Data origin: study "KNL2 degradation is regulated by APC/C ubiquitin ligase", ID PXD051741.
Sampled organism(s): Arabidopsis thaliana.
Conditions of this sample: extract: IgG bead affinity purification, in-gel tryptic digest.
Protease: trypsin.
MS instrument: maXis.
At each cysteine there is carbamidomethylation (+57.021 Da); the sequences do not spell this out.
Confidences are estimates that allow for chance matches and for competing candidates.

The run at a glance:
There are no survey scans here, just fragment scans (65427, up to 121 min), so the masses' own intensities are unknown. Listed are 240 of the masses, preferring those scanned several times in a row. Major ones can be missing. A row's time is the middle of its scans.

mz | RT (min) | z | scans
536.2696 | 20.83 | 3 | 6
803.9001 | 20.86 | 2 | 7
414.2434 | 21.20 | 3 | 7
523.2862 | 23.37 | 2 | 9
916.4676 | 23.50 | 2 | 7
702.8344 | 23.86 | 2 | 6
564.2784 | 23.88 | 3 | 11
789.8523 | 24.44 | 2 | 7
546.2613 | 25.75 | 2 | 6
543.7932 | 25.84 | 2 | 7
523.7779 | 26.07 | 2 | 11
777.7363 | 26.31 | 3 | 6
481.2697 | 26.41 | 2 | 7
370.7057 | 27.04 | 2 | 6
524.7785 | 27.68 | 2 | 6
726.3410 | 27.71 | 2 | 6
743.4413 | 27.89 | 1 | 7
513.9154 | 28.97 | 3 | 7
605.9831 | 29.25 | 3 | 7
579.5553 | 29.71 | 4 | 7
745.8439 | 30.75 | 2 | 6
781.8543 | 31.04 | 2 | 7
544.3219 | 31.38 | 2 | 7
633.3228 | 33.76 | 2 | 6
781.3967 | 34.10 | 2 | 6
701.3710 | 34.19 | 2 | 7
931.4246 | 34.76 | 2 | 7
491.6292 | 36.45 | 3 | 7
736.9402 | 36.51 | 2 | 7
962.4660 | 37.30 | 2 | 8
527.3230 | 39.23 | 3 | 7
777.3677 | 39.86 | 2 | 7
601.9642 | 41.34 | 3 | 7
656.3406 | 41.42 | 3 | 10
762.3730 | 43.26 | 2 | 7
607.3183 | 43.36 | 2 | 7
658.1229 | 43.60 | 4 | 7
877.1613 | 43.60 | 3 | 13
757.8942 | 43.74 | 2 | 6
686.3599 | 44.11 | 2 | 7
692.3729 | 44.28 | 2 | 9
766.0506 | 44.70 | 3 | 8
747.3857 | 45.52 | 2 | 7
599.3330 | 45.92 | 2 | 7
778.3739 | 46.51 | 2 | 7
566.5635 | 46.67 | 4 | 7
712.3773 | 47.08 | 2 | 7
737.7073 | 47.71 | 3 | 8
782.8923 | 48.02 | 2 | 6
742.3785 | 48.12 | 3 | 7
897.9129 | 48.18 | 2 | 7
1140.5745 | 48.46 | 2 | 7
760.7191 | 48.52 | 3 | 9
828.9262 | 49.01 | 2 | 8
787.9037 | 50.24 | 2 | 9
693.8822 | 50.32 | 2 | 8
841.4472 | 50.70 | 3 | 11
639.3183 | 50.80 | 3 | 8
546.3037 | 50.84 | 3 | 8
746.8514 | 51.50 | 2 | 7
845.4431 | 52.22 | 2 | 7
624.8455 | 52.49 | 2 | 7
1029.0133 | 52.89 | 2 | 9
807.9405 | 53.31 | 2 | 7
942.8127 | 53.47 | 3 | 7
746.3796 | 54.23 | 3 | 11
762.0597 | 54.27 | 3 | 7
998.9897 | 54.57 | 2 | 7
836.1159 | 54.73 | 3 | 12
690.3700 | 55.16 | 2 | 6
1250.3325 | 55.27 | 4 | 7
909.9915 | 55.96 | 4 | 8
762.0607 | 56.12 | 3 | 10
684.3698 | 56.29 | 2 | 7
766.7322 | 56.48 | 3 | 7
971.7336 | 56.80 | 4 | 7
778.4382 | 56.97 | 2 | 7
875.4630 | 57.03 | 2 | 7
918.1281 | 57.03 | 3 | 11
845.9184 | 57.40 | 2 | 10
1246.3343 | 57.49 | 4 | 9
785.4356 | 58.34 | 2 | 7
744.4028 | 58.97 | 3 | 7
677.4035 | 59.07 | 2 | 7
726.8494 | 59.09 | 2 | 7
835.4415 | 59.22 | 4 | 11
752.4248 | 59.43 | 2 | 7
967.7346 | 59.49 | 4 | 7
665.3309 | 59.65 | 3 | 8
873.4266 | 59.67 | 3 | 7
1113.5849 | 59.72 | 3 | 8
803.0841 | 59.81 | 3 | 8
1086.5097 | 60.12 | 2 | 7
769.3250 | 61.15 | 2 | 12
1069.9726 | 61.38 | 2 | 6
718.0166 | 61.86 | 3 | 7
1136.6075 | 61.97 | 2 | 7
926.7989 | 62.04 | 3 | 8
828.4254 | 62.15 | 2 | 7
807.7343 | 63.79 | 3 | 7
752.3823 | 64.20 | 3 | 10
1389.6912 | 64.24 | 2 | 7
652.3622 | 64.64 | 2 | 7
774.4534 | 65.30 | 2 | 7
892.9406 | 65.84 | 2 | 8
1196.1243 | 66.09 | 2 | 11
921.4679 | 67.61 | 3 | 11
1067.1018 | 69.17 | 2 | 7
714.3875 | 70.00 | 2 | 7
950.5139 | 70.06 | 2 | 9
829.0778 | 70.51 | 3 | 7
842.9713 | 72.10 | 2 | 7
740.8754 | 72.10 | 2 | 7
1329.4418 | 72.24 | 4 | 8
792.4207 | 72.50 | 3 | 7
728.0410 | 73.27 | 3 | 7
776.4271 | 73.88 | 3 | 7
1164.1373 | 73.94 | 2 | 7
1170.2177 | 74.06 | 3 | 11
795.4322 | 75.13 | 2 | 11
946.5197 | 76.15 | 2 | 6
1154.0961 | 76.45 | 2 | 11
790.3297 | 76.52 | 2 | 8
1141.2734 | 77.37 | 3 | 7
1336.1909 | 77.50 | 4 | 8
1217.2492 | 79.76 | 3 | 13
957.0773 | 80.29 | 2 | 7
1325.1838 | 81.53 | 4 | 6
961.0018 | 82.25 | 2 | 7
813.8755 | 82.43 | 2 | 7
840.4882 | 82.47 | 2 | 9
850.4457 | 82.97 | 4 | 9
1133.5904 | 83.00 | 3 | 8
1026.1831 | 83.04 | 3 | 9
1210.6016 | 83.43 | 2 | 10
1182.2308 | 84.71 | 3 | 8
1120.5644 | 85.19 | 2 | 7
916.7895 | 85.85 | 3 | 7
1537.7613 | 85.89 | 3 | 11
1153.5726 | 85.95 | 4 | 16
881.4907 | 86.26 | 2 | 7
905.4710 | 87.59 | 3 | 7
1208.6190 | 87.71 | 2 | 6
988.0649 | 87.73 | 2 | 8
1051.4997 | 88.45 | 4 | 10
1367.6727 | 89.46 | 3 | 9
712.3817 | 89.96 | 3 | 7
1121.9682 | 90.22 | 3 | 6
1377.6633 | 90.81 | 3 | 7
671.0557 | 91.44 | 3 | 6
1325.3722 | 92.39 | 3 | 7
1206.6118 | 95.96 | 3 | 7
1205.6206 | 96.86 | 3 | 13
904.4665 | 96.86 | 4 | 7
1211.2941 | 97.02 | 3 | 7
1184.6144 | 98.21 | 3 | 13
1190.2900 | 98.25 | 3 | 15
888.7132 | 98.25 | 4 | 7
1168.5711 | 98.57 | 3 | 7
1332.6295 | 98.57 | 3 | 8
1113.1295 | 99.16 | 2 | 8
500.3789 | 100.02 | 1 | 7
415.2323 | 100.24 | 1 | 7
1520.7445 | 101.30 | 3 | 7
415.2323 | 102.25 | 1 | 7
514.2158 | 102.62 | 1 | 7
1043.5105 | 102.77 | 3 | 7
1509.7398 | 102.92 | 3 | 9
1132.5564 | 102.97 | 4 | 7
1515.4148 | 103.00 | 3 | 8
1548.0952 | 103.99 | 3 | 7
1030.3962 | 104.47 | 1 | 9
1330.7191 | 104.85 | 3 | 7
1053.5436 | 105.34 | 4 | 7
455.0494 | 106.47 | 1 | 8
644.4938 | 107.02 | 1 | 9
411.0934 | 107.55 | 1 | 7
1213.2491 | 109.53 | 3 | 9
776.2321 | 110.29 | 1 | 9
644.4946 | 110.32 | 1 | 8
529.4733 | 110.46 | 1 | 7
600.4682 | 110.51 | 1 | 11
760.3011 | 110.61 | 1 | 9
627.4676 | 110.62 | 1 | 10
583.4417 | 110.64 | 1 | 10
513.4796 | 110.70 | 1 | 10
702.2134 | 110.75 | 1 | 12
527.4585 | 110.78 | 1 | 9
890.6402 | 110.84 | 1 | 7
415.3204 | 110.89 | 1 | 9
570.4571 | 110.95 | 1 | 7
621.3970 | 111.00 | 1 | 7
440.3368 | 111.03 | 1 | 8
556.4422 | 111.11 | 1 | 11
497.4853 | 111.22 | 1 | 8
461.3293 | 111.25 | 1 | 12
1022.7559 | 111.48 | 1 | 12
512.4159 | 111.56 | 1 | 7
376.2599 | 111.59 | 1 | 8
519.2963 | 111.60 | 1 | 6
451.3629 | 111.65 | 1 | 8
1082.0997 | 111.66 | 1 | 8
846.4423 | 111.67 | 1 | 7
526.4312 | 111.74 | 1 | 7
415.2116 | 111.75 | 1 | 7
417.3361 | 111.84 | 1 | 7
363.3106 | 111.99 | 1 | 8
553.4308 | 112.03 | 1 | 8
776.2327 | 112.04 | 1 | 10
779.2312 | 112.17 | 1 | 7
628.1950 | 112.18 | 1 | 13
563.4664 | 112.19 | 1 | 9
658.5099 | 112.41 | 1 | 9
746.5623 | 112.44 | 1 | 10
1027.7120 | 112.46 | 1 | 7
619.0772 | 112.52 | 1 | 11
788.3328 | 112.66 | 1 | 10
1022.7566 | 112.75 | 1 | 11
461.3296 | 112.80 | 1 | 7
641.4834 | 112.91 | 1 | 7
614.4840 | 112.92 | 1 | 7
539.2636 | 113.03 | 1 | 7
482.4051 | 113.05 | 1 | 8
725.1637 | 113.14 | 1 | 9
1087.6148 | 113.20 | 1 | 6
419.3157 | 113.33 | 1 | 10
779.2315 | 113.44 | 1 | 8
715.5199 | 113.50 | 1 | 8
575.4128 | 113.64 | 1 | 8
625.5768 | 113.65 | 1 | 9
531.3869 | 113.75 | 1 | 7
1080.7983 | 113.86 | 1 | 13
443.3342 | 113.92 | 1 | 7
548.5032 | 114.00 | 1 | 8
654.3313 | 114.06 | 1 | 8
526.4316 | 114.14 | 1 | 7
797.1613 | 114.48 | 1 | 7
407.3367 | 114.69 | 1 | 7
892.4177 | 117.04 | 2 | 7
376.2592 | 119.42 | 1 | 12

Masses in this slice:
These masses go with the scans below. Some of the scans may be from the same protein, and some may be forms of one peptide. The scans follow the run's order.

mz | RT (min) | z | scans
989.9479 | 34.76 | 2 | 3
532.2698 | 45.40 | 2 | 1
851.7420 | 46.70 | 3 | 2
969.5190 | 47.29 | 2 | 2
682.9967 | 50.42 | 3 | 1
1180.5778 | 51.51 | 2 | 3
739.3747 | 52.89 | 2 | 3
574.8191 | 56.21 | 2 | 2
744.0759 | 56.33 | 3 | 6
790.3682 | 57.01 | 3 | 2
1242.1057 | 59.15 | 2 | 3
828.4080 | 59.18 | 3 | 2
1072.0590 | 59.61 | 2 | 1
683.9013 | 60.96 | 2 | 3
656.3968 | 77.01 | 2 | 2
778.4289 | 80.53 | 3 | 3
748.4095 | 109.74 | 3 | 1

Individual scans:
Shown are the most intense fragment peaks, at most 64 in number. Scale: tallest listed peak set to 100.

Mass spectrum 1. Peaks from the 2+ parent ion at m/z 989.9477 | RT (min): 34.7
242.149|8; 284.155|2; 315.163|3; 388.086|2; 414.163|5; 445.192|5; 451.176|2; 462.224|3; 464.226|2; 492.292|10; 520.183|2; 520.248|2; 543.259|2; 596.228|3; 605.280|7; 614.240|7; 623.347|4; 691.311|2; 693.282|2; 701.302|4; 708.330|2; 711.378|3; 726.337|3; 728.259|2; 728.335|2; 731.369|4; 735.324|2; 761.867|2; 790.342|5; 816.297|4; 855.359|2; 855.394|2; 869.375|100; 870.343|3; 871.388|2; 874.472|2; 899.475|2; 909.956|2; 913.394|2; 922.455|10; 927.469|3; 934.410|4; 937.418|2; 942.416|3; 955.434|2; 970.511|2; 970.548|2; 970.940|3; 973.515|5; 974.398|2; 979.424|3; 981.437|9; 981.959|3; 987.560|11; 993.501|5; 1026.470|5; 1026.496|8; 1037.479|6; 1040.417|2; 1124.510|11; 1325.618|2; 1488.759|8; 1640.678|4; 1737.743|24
Potential peptides:
1. IQPSNDAESDPDSYALEK - 0.90
Source protein: Phosphatidylinositol-3-phosphatase SAC1 (SAC1, Q7XZU3)
Peak annotations: 242.149 b2, 414.163 int. PSND, 614.240 int. PSNDAE, 623.347 y5, 708.330 b7-18, 726.337 b7, 855.394 b8, 869.375 y16^2, 922.455 y8, 942.416 b9, 981.437 precursor-17^2, 1037.479 y9, 1040.417 b10-17, 1124.510 y10, 1640.678 y15, 1737.743 y16

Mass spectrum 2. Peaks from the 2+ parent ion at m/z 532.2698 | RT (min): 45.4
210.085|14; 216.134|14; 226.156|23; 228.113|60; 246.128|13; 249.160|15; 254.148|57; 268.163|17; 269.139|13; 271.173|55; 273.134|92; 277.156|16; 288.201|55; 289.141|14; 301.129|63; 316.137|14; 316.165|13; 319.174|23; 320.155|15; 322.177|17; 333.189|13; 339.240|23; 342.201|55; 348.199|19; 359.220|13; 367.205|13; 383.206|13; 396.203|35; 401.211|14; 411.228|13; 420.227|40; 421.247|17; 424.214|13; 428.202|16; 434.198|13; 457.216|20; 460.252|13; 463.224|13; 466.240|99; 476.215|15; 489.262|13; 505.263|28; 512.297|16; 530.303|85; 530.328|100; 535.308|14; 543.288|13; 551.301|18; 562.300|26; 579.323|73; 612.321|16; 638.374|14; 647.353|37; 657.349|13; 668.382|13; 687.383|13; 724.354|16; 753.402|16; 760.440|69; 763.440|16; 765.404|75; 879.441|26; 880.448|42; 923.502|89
Potential peptides:
1. SPNWLFGSR - 0.99
Source protein: Phosphatidylinositol-3-phosphatase SAC1 (SAC1, Q7XZU3)
Peak annotations: 319.174 y3, 383.206 y6^2, 466.240 y4, 562.300 y5-17, 579.323 y5, 765.404 y6, 879.441 y7

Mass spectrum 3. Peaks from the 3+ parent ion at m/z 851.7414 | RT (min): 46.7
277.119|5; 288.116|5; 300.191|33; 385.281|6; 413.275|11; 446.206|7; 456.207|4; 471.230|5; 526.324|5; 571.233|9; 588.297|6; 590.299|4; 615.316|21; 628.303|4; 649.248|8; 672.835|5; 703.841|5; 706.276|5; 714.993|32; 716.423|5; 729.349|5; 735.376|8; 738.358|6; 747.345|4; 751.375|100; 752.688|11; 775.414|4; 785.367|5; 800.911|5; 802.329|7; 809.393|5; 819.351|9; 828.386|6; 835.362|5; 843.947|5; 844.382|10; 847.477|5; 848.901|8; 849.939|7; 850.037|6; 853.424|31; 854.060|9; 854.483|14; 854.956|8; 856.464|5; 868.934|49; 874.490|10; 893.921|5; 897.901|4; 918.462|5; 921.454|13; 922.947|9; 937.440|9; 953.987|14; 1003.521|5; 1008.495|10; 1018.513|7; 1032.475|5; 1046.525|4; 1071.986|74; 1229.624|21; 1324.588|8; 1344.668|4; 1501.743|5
Potential peptides:
1. VVCHELAQASNDPEESAIDELVK - 0.90
Source protein: Protein MOR1 (MOR1, Q94FN2)
Peak annotations: 615.316 y11^2, 672.835 y12^2, 716.423 y6, 738.358 b6, 809.393 b7, 856.464 y8-18, 874.490 y8, 937.440 b8, 1003.521 y9, 1008.495 b9, 1229.624 y11, 1324.588 b12, 1344.668 y12

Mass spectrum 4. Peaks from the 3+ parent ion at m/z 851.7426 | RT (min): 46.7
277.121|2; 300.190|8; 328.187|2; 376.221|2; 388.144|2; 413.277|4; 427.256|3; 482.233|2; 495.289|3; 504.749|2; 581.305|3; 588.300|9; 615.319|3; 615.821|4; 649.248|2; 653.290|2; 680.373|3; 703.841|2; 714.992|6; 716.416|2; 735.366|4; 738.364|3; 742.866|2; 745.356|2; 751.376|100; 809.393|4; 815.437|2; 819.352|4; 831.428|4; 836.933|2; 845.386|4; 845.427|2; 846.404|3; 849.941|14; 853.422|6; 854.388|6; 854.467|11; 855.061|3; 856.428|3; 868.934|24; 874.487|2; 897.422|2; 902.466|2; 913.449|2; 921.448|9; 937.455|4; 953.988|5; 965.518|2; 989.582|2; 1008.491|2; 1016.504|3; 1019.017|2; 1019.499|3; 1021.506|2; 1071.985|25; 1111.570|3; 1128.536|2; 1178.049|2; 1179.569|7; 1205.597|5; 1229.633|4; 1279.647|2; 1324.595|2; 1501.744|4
Same precursor as scan 3 and at about the same time. The peaks in common include that scan's b7, b8, b9, b12, y6, y8, y11 and y11^2.
Potential peptides:
1. VVCHELAQASNDPEESAIDELVK - 0.90
Source protein: Protein MOR1 (MOR1, Q94FN2)
Peak annotations: 504.749 b9^2, 615.319 y11^2, 615.821 y11^2 iso1, 716.416 y6, 738.364 b6, 809.393 b7, 874.487 y8, 937.455 b8, 1008.491 b9, 1178.049 y21^2, 1229.633 y11, 1324.595 b12
Further peaks fit a co-eluting peptide: VVPQAGQVWFPDSAAK/2 at m/z 850.44, with 376.221 y4, 495.289 b5, 588.300 y6, 680.373 b7, 735.366 y7, 921.448 y8, 965.518 b9, 1205.597 y11, 1501.744 y14

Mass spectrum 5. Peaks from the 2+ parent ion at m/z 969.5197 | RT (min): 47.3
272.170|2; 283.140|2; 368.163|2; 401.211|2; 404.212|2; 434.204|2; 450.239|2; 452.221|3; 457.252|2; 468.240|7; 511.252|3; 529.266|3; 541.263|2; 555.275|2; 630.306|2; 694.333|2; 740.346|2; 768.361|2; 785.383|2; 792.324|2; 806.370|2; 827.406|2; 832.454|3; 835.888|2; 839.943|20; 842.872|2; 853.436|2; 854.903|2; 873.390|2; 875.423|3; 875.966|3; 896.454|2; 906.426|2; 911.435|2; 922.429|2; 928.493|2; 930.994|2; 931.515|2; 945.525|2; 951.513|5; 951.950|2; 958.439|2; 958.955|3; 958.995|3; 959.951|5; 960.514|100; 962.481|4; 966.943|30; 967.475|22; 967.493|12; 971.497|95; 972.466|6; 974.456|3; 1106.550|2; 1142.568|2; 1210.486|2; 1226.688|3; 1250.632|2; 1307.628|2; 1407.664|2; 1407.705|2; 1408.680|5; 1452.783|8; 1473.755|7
Potential peptides: unknown

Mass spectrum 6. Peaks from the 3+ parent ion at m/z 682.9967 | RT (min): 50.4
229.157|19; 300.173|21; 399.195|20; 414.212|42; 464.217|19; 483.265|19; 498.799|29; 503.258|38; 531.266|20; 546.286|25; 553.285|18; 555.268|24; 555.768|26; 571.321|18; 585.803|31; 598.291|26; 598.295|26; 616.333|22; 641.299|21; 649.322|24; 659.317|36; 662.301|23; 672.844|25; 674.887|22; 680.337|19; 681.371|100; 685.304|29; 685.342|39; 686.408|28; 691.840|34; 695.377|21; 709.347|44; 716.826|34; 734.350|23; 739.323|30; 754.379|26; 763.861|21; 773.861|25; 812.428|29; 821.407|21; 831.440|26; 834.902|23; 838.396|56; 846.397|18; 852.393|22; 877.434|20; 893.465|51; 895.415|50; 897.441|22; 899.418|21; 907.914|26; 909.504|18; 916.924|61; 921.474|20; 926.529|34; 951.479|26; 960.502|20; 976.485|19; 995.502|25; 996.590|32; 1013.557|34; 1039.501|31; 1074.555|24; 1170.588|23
Potential peptides:
1. TLEGTLDSFQNSIHDDVR - 0.90
Source protein: Protein NEDD1 (NEDD1, B3H5K9)
Peak annotations: 641.299 y5, 659.317 y11^2, 716.826 y12^2, 754.379 y6, 763.861 b14-17^2, 852.393 y15^2, 907.914 y16-18^2, 916.924 y16^2

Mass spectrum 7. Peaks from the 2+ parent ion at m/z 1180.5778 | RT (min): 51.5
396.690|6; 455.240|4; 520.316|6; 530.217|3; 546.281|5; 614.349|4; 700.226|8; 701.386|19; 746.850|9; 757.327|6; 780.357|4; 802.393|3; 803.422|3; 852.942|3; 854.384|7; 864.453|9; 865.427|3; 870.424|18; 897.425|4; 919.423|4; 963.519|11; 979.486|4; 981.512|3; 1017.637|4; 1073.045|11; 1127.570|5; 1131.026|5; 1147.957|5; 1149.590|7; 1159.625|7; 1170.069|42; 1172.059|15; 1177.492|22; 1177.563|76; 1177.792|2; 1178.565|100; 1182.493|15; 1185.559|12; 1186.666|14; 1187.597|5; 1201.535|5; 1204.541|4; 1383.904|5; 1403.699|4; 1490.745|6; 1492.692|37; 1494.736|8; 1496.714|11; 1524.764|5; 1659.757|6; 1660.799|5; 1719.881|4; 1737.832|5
Potential peptides:
1. SEPSELNISEDPVVYSPQEIK - 0.90
Source protein: Phosphatidylinositol-3-phosphatase SAC1 (SAC1, Q7XZU3)
Peak annotations: 530.217 b5, 614.349 y5, 701.386 y6, 757.327 b7, 864.453 y7, 870.424 b8, 963.519 y8, 1159.625 y10, 1172.059 precursor-17^2, 1201.535 b11, 1403.699 y12, 1490.745 y13, 1496.714 b14, 1659.757 b15

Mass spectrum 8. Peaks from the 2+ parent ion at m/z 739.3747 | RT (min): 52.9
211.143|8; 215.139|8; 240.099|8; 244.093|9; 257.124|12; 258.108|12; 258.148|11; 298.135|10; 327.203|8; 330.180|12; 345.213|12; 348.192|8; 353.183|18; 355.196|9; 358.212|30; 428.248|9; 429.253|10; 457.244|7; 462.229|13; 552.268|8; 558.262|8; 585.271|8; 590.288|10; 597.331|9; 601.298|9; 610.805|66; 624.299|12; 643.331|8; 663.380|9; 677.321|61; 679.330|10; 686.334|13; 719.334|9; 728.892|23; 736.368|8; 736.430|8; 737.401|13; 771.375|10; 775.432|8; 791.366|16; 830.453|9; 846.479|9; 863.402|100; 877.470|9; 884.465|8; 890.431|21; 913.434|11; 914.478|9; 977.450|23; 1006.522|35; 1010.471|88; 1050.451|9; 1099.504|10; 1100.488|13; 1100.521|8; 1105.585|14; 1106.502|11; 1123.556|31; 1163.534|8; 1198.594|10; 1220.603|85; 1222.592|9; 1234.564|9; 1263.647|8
Potential peptides:
1. GSIPLFWSQEASR - 0.99
Source protein: Phosphatidylinositol-3-phosphatase SAC1 (SAC1, Q7XZU3)
Peak annotations: 211.143 int. IP, 240.099 int. QE-18, 258.108 int. QE, 258.148 b3, 327.203 a4, 355.196 b4, 358.212 int. PLF, 462.229 y4, 590.288 y5, 597.331 b6-18, 610.805 y10^2, 677.321 y6, 863.402 y7, 1010.471 y8, 1123.556 y9, 1198.594 b11-18, 1220.603 y10

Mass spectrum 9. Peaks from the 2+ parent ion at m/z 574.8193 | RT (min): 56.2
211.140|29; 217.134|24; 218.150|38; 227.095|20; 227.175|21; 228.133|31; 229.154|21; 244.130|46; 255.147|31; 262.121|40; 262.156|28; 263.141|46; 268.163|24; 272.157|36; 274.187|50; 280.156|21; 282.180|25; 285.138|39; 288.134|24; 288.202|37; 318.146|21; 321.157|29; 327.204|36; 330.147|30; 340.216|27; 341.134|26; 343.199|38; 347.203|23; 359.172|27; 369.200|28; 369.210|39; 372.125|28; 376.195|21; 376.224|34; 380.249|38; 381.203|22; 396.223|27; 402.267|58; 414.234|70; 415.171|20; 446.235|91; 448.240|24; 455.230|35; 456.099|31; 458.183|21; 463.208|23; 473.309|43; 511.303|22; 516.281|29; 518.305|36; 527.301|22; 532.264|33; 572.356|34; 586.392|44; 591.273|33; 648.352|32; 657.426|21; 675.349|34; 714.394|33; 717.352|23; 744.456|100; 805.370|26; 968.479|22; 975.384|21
Potential peptides:
1. DAAFSALAAIAK - 0.90
Source protein: Protein MOR1 (MOR1, Q94FN2)
Peak annotations: 218.150 y2, 402.267 y4, 473.309 y5, 586.392 y6, 657.426 y7, 744.456 y8

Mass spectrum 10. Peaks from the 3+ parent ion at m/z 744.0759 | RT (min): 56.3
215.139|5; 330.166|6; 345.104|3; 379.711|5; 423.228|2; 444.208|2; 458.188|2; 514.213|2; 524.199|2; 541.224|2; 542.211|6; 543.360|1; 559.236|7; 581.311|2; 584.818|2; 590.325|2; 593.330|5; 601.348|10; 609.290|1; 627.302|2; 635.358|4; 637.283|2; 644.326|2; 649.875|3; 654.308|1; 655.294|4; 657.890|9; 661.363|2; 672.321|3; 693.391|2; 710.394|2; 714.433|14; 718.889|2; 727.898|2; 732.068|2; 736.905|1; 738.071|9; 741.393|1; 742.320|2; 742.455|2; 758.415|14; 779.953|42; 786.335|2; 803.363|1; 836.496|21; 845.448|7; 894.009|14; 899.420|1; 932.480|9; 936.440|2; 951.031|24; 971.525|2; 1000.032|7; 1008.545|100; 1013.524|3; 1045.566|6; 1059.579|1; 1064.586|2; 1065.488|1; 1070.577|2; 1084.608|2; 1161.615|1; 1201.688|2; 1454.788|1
Potential peptides: none found

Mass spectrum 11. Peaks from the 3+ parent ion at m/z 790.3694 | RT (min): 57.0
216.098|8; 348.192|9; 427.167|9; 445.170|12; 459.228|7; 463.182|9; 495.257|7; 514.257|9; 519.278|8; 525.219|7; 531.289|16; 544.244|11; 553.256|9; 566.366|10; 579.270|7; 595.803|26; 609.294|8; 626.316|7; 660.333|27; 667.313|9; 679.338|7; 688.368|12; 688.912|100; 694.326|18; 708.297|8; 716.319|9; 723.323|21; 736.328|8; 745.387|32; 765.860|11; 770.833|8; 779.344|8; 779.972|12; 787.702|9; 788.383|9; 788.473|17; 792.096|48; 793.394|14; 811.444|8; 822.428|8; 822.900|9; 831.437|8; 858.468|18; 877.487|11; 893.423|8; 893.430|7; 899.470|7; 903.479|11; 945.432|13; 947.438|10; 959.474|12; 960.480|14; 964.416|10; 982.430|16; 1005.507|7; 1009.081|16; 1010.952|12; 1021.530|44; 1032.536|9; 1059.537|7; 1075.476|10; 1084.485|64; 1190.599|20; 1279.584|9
Potential peptides:
1. SVEPPEDVEPAEMGLEEIENR - 0.90
Source protein: Protein MOR1 (MOR1, Q94FN2)
Peak annotations: 514.257 y4-17, 531.289 y4, 660.333 y5, 694.326 y12^2, 736.328 b7-18, 959.474 y8, 964.416 b9-18, 982.430 b9, 1279.584 b12

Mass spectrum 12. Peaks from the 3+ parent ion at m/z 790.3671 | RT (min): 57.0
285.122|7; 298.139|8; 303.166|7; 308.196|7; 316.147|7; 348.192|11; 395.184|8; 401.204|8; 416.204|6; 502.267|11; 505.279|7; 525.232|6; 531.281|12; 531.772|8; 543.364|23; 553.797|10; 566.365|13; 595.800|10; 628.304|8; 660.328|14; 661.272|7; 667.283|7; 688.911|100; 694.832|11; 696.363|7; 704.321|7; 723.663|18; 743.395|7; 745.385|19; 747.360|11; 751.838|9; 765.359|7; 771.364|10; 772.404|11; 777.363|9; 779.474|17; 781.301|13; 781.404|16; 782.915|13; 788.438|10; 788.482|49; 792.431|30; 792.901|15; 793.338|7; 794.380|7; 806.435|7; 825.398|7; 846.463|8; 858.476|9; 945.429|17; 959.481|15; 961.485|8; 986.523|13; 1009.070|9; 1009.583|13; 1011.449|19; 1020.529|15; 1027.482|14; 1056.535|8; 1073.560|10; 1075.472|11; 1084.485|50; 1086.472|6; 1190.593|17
Same precursor as scan 11 and at about the same time. Shared peaks include that scan's y4, y5 and y8.
Potential peptides:
1. SVEPPEDVEPAEMGLEEIENR - 0.90
Source protein: Protein MOR1 (MOR1, Q94FN2)
Peak annotations: 298.139 b3-18, 316.147 b3, 395.184 y6^2, 531.281 y4, 660.328 y5, 771.364 y6-18, 959.481 y8, 1027.482 y18^2

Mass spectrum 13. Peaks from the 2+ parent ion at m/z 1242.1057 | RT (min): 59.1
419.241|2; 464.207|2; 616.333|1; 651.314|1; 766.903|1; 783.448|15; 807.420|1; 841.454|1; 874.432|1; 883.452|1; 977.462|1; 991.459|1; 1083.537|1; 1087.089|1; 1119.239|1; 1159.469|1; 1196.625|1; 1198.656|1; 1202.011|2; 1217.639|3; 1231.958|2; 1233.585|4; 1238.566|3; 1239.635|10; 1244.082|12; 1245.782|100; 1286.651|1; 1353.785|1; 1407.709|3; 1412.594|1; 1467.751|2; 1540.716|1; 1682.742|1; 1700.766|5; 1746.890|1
Potential peptides:
1. DSGPEVAEQSGDISQTVPGPLFPR - 0.60
Source protein: Protein MOR1 (MOR1, Q94FN2), if the peptide is right
Peak annotations: 419.241 y3, 783.448 y7, 1198.656 y11, 1233.585 precursor-17^2, 1682.742 b17-18, 1700.766 b17

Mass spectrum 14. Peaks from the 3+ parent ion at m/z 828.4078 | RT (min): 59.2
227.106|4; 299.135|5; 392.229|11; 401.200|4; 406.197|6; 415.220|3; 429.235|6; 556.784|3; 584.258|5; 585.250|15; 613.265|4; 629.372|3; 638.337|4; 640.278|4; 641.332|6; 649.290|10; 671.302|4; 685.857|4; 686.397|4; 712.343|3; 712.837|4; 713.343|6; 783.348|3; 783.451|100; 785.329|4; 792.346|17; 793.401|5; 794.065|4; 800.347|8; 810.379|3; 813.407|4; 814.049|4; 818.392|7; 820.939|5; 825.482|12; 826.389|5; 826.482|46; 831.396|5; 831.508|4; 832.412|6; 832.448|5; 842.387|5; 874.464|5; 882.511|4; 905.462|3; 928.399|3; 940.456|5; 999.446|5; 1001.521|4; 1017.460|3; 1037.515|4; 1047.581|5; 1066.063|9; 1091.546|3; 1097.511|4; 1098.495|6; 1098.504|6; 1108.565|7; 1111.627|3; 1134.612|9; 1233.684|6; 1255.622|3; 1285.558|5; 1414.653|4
Potential peptides:
1. DSGPEVAEQSGDISQTVPGPLFPR - 0.90
Source protein: Protein MOR1 (MOR1, Q94FN2)
Peak annotations: 392.229 y7^2, 585.250 b6, 629.372 y5, 686.397 y6, 783.451 y7, 785.329 b8, 882.511 y8, 905.462 y17-18^2, 1111.627 y10, 1285.558 b13

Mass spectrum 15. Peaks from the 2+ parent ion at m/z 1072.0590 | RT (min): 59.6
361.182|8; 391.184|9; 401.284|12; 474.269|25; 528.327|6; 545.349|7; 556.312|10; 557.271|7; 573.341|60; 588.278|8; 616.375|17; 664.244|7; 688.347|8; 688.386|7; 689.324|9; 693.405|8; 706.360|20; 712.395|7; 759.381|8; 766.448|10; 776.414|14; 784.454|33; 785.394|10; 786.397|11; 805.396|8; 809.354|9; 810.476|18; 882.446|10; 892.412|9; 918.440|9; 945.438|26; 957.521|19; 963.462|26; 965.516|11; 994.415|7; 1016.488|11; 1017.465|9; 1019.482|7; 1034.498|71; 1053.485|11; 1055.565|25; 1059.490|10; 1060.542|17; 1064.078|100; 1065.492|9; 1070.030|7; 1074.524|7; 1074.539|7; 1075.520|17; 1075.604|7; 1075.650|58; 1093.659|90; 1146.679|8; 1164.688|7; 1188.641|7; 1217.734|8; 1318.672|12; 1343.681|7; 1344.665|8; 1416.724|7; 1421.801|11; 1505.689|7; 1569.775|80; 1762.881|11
Potential peptides:
1. NVFLVPGAEAGEPSLSALGDAK selected as M+1 - 0.45
Source protein: Transcription initiation factor TFIID subunit 2 (TAF2, Q8LPF0), if the peptide is right
Peak annotations: 361.182 b3, 474.269 b4, 545.349 a5, 556.312 b5-17, 573.341 b5, 785.394 y17^2, 1055.565 b11, 1344.665 y14, 1569.775 y17

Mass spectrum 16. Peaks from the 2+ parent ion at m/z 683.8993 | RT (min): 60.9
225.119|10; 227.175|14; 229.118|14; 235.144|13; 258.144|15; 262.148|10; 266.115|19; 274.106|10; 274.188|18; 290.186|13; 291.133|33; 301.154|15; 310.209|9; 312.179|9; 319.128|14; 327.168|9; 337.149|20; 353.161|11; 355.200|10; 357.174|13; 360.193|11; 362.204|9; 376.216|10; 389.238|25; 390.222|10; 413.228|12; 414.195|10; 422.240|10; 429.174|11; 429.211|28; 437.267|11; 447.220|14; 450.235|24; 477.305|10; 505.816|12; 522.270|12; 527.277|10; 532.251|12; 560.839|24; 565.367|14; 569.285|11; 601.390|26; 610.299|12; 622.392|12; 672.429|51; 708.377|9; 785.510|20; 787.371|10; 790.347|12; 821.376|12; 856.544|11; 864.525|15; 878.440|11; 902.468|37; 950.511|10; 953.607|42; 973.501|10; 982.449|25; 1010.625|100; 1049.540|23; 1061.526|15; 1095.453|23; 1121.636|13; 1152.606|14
Potential peptides:
1. DIQGPALALVLEK - 0.99
Source protein: Protein MOR1 (MOR1, Q94FN2)
Peak annotations: 229.118 b2, 258.144 y2-18, 357.174 b3, 389.238 y3, 414.195 b4, 477.305 y9^2, 505.816 y10^2, 560.839 y11-18^2, 565.367 int. PALALV, 601.390 y5, 672.429 y6, 785.510 y7, 856.544 y8, 953.607 y9, 1010.625 y10

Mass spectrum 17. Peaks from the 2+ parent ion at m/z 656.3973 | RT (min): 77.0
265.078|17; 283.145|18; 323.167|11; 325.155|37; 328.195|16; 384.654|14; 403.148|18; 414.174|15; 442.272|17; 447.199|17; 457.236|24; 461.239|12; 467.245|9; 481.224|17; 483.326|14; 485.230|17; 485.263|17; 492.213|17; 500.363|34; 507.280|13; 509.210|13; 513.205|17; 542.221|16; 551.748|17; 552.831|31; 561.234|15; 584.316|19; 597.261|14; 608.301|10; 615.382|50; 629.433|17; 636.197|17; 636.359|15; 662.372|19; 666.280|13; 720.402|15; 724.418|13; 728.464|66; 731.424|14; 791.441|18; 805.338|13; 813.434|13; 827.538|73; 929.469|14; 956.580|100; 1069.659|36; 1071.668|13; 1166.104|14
Potential peptides:
1. EIIEVLDVLLR - 0.99
Source protein: Protein MOR1 (MOR1, Q94FN2)
Peak annotations: 467.245 b4-18, 483.326 y4-17, 485.263 b4, 500.363 y4, 615.382 y5, 728.464 y6, 827.538 y7, 956.580 y8, 1069.659 y9

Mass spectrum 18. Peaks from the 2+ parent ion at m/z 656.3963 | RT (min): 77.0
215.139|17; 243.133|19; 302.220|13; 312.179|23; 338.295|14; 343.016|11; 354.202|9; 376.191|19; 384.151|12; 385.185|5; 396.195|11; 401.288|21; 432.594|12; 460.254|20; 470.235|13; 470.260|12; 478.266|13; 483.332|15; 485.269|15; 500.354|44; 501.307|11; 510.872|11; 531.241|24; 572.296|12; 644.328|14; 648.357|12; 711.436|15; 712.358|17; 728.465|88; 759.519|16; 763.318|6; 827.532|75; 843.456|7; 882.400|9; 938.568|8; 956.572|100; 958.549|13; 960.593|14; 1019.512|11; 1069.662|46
The same precursor as scan 17 and at about the same time. Recurring here: that scan's y4, y6, y7, y8 and y9.
Potential peptides:
1. EIIEVLDVLLR - 0.99
Source protein: Protein MOR1 (MOR1, Q94FN2)
Peak annotations: 215.139 a2, 243.133 b2, 401.288 y3, 483.332 y4-17, 500.354 y4, 711.436 y6-17, 728.465 y6, 827.532 y7, 938.568 y8-18, 956.572 y8, 1069.662 y9

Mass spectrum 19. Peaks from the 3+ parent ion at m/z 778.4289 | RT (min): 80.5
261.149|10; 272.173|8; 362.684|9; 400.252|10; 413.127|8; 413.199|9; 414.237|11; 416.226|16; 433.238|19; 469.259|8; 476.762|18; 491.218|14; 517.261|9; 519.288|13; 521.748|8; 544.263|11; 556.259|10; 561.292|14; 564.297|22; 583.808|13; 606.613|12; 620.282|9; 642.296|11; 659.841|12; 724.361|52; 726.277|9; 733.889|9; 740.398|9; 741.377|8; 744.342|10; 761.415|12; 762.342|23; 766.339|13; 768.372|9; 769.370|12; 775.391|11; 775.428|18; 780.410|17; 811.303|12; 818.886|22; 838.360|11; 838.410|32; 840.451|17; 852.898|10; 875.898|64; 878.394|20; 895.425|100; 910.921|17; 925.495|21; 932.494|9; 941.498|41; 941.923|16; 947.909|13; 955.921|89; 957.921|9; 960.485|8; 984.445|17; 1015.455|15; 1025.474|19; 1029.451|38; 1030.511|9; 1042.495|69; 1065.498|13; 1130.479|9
Potential peptides:
1. NVQVQQQVIEIITYISSTAAK - 0.60
Source protein: Protein MOR1 (MOR1, Q94FN2), if the peptide is right
Peak annotations: 519.288 y10-17^2, 564.297 y6, 840.451 y8, 941.498 y9

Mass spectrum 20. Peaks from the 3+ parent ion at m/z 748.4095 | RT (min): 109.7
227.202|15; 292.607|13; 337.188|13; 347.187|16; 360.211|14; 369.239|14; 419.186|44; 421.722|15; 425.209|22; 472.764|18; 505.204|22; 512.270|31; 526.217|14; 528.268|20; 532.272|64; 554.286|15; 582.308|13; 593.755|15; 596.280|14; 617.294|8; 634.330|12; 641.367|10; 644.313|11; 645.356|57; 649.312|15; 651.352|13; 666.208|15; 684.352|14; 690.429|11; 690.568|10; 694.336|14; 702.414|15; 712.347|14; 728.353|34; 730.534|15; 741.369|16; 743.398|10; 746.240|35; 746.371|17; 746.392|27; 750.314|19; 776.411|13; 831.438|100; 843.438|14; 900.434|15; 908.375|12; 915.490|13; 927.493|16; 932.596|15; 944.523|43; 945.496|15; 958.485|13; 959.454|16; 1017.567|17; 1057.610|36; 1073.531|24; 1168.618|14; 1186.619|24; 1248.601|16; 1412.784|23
Potential peptides:
1. EGTLESLITELLLWLLDER - 0.90
Source protein: Protein MOR1 (MOR1, Q94FN2)
Peak annotations: 419.186 y3, 472.764 y7^2, 532.272 y4, 641.367 y10-18^2, 645.356 y5, 712.347 b7-18, 831.438 y6, 843.438 b8, 927.493 y7-17, 944.523 y7, 1057.610 y8, 1073.531 b10, 1168.618 b11-18, 1186.619 b11, 1412.784 b13

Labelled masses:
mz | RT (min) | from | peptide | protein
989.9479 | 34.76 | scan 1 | IQPSNDAESDPDSYALEK | SAC1
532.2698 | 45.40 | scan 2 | SPNWLFGSR | SAC1
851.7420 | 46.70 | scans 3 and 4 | VVCHELAQASNDPEESAIDELVK | MOR1
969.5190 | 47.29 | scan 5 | not assigned | -
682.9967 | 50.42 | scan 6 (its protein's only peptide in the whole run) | TLEGTLDSFQNSIHDDVR | NEDD1 (rests on one peptide)
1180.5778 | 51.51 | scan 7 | SEPSELNISEDPVVYSPQEIK | SAC1
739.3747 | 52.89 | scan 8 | GSIPLFWSQEASR | SAC1
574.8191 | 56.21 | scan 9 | DAAFSALAAIAK | MOR1
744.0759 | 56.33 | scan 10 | not assigned | -
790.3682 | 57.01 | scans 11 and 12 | SVEPPEDVEPAEMGLEEIENR | MOR1
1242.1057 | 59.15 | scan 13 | DSGPEVAEQSGDISQTVPGPLFPR (uncertain) | MOR1, if the peptide is right
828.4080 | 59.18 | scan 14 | DSGPEVAEQSGDISQTVPGPLFPR | MOR1
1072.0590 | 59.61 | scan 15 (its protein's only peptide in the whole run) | NVFLVPGAEAGEPSLSALGDAK selected as M+1 (only a guess) | TAF2, if the peptide is right (rests on one peptide)
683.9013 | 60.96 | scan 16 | DIQGPALALVLEK | MOR1
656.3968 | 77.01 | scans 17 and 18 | EIIEVLDVLLR | MOR1
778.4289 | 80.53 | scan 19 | NVQVQQQVIEIITYISSTAAK (uncertain) | MOR1, if the peptide is right
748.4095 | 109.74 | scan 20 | EGTLESLITELLLWLLDER | MOR1

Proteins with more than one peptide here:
- Scans 1, 2, 7 and 8: 4 peptides of Phosphatidylinositol-3-phosphatase SAC1 (SAC1, Q7XZU3). These scans cover residues 19-36, 66-86, 310-322 and 736-744 of its 912 residues.
- Scans 3, 4, 9, 11, 12, 14, 16, 17, 18 and 20: 7 peptides of Protein MOR1 (MOR1, Q94FN2). These scans cover residues 464-475, 578-598, 1054-1066, 1205-1215, 1414-1437, 1486-1508 and 1559-1577 of its 1978 residues. Scans 13 and 19 may belong here too.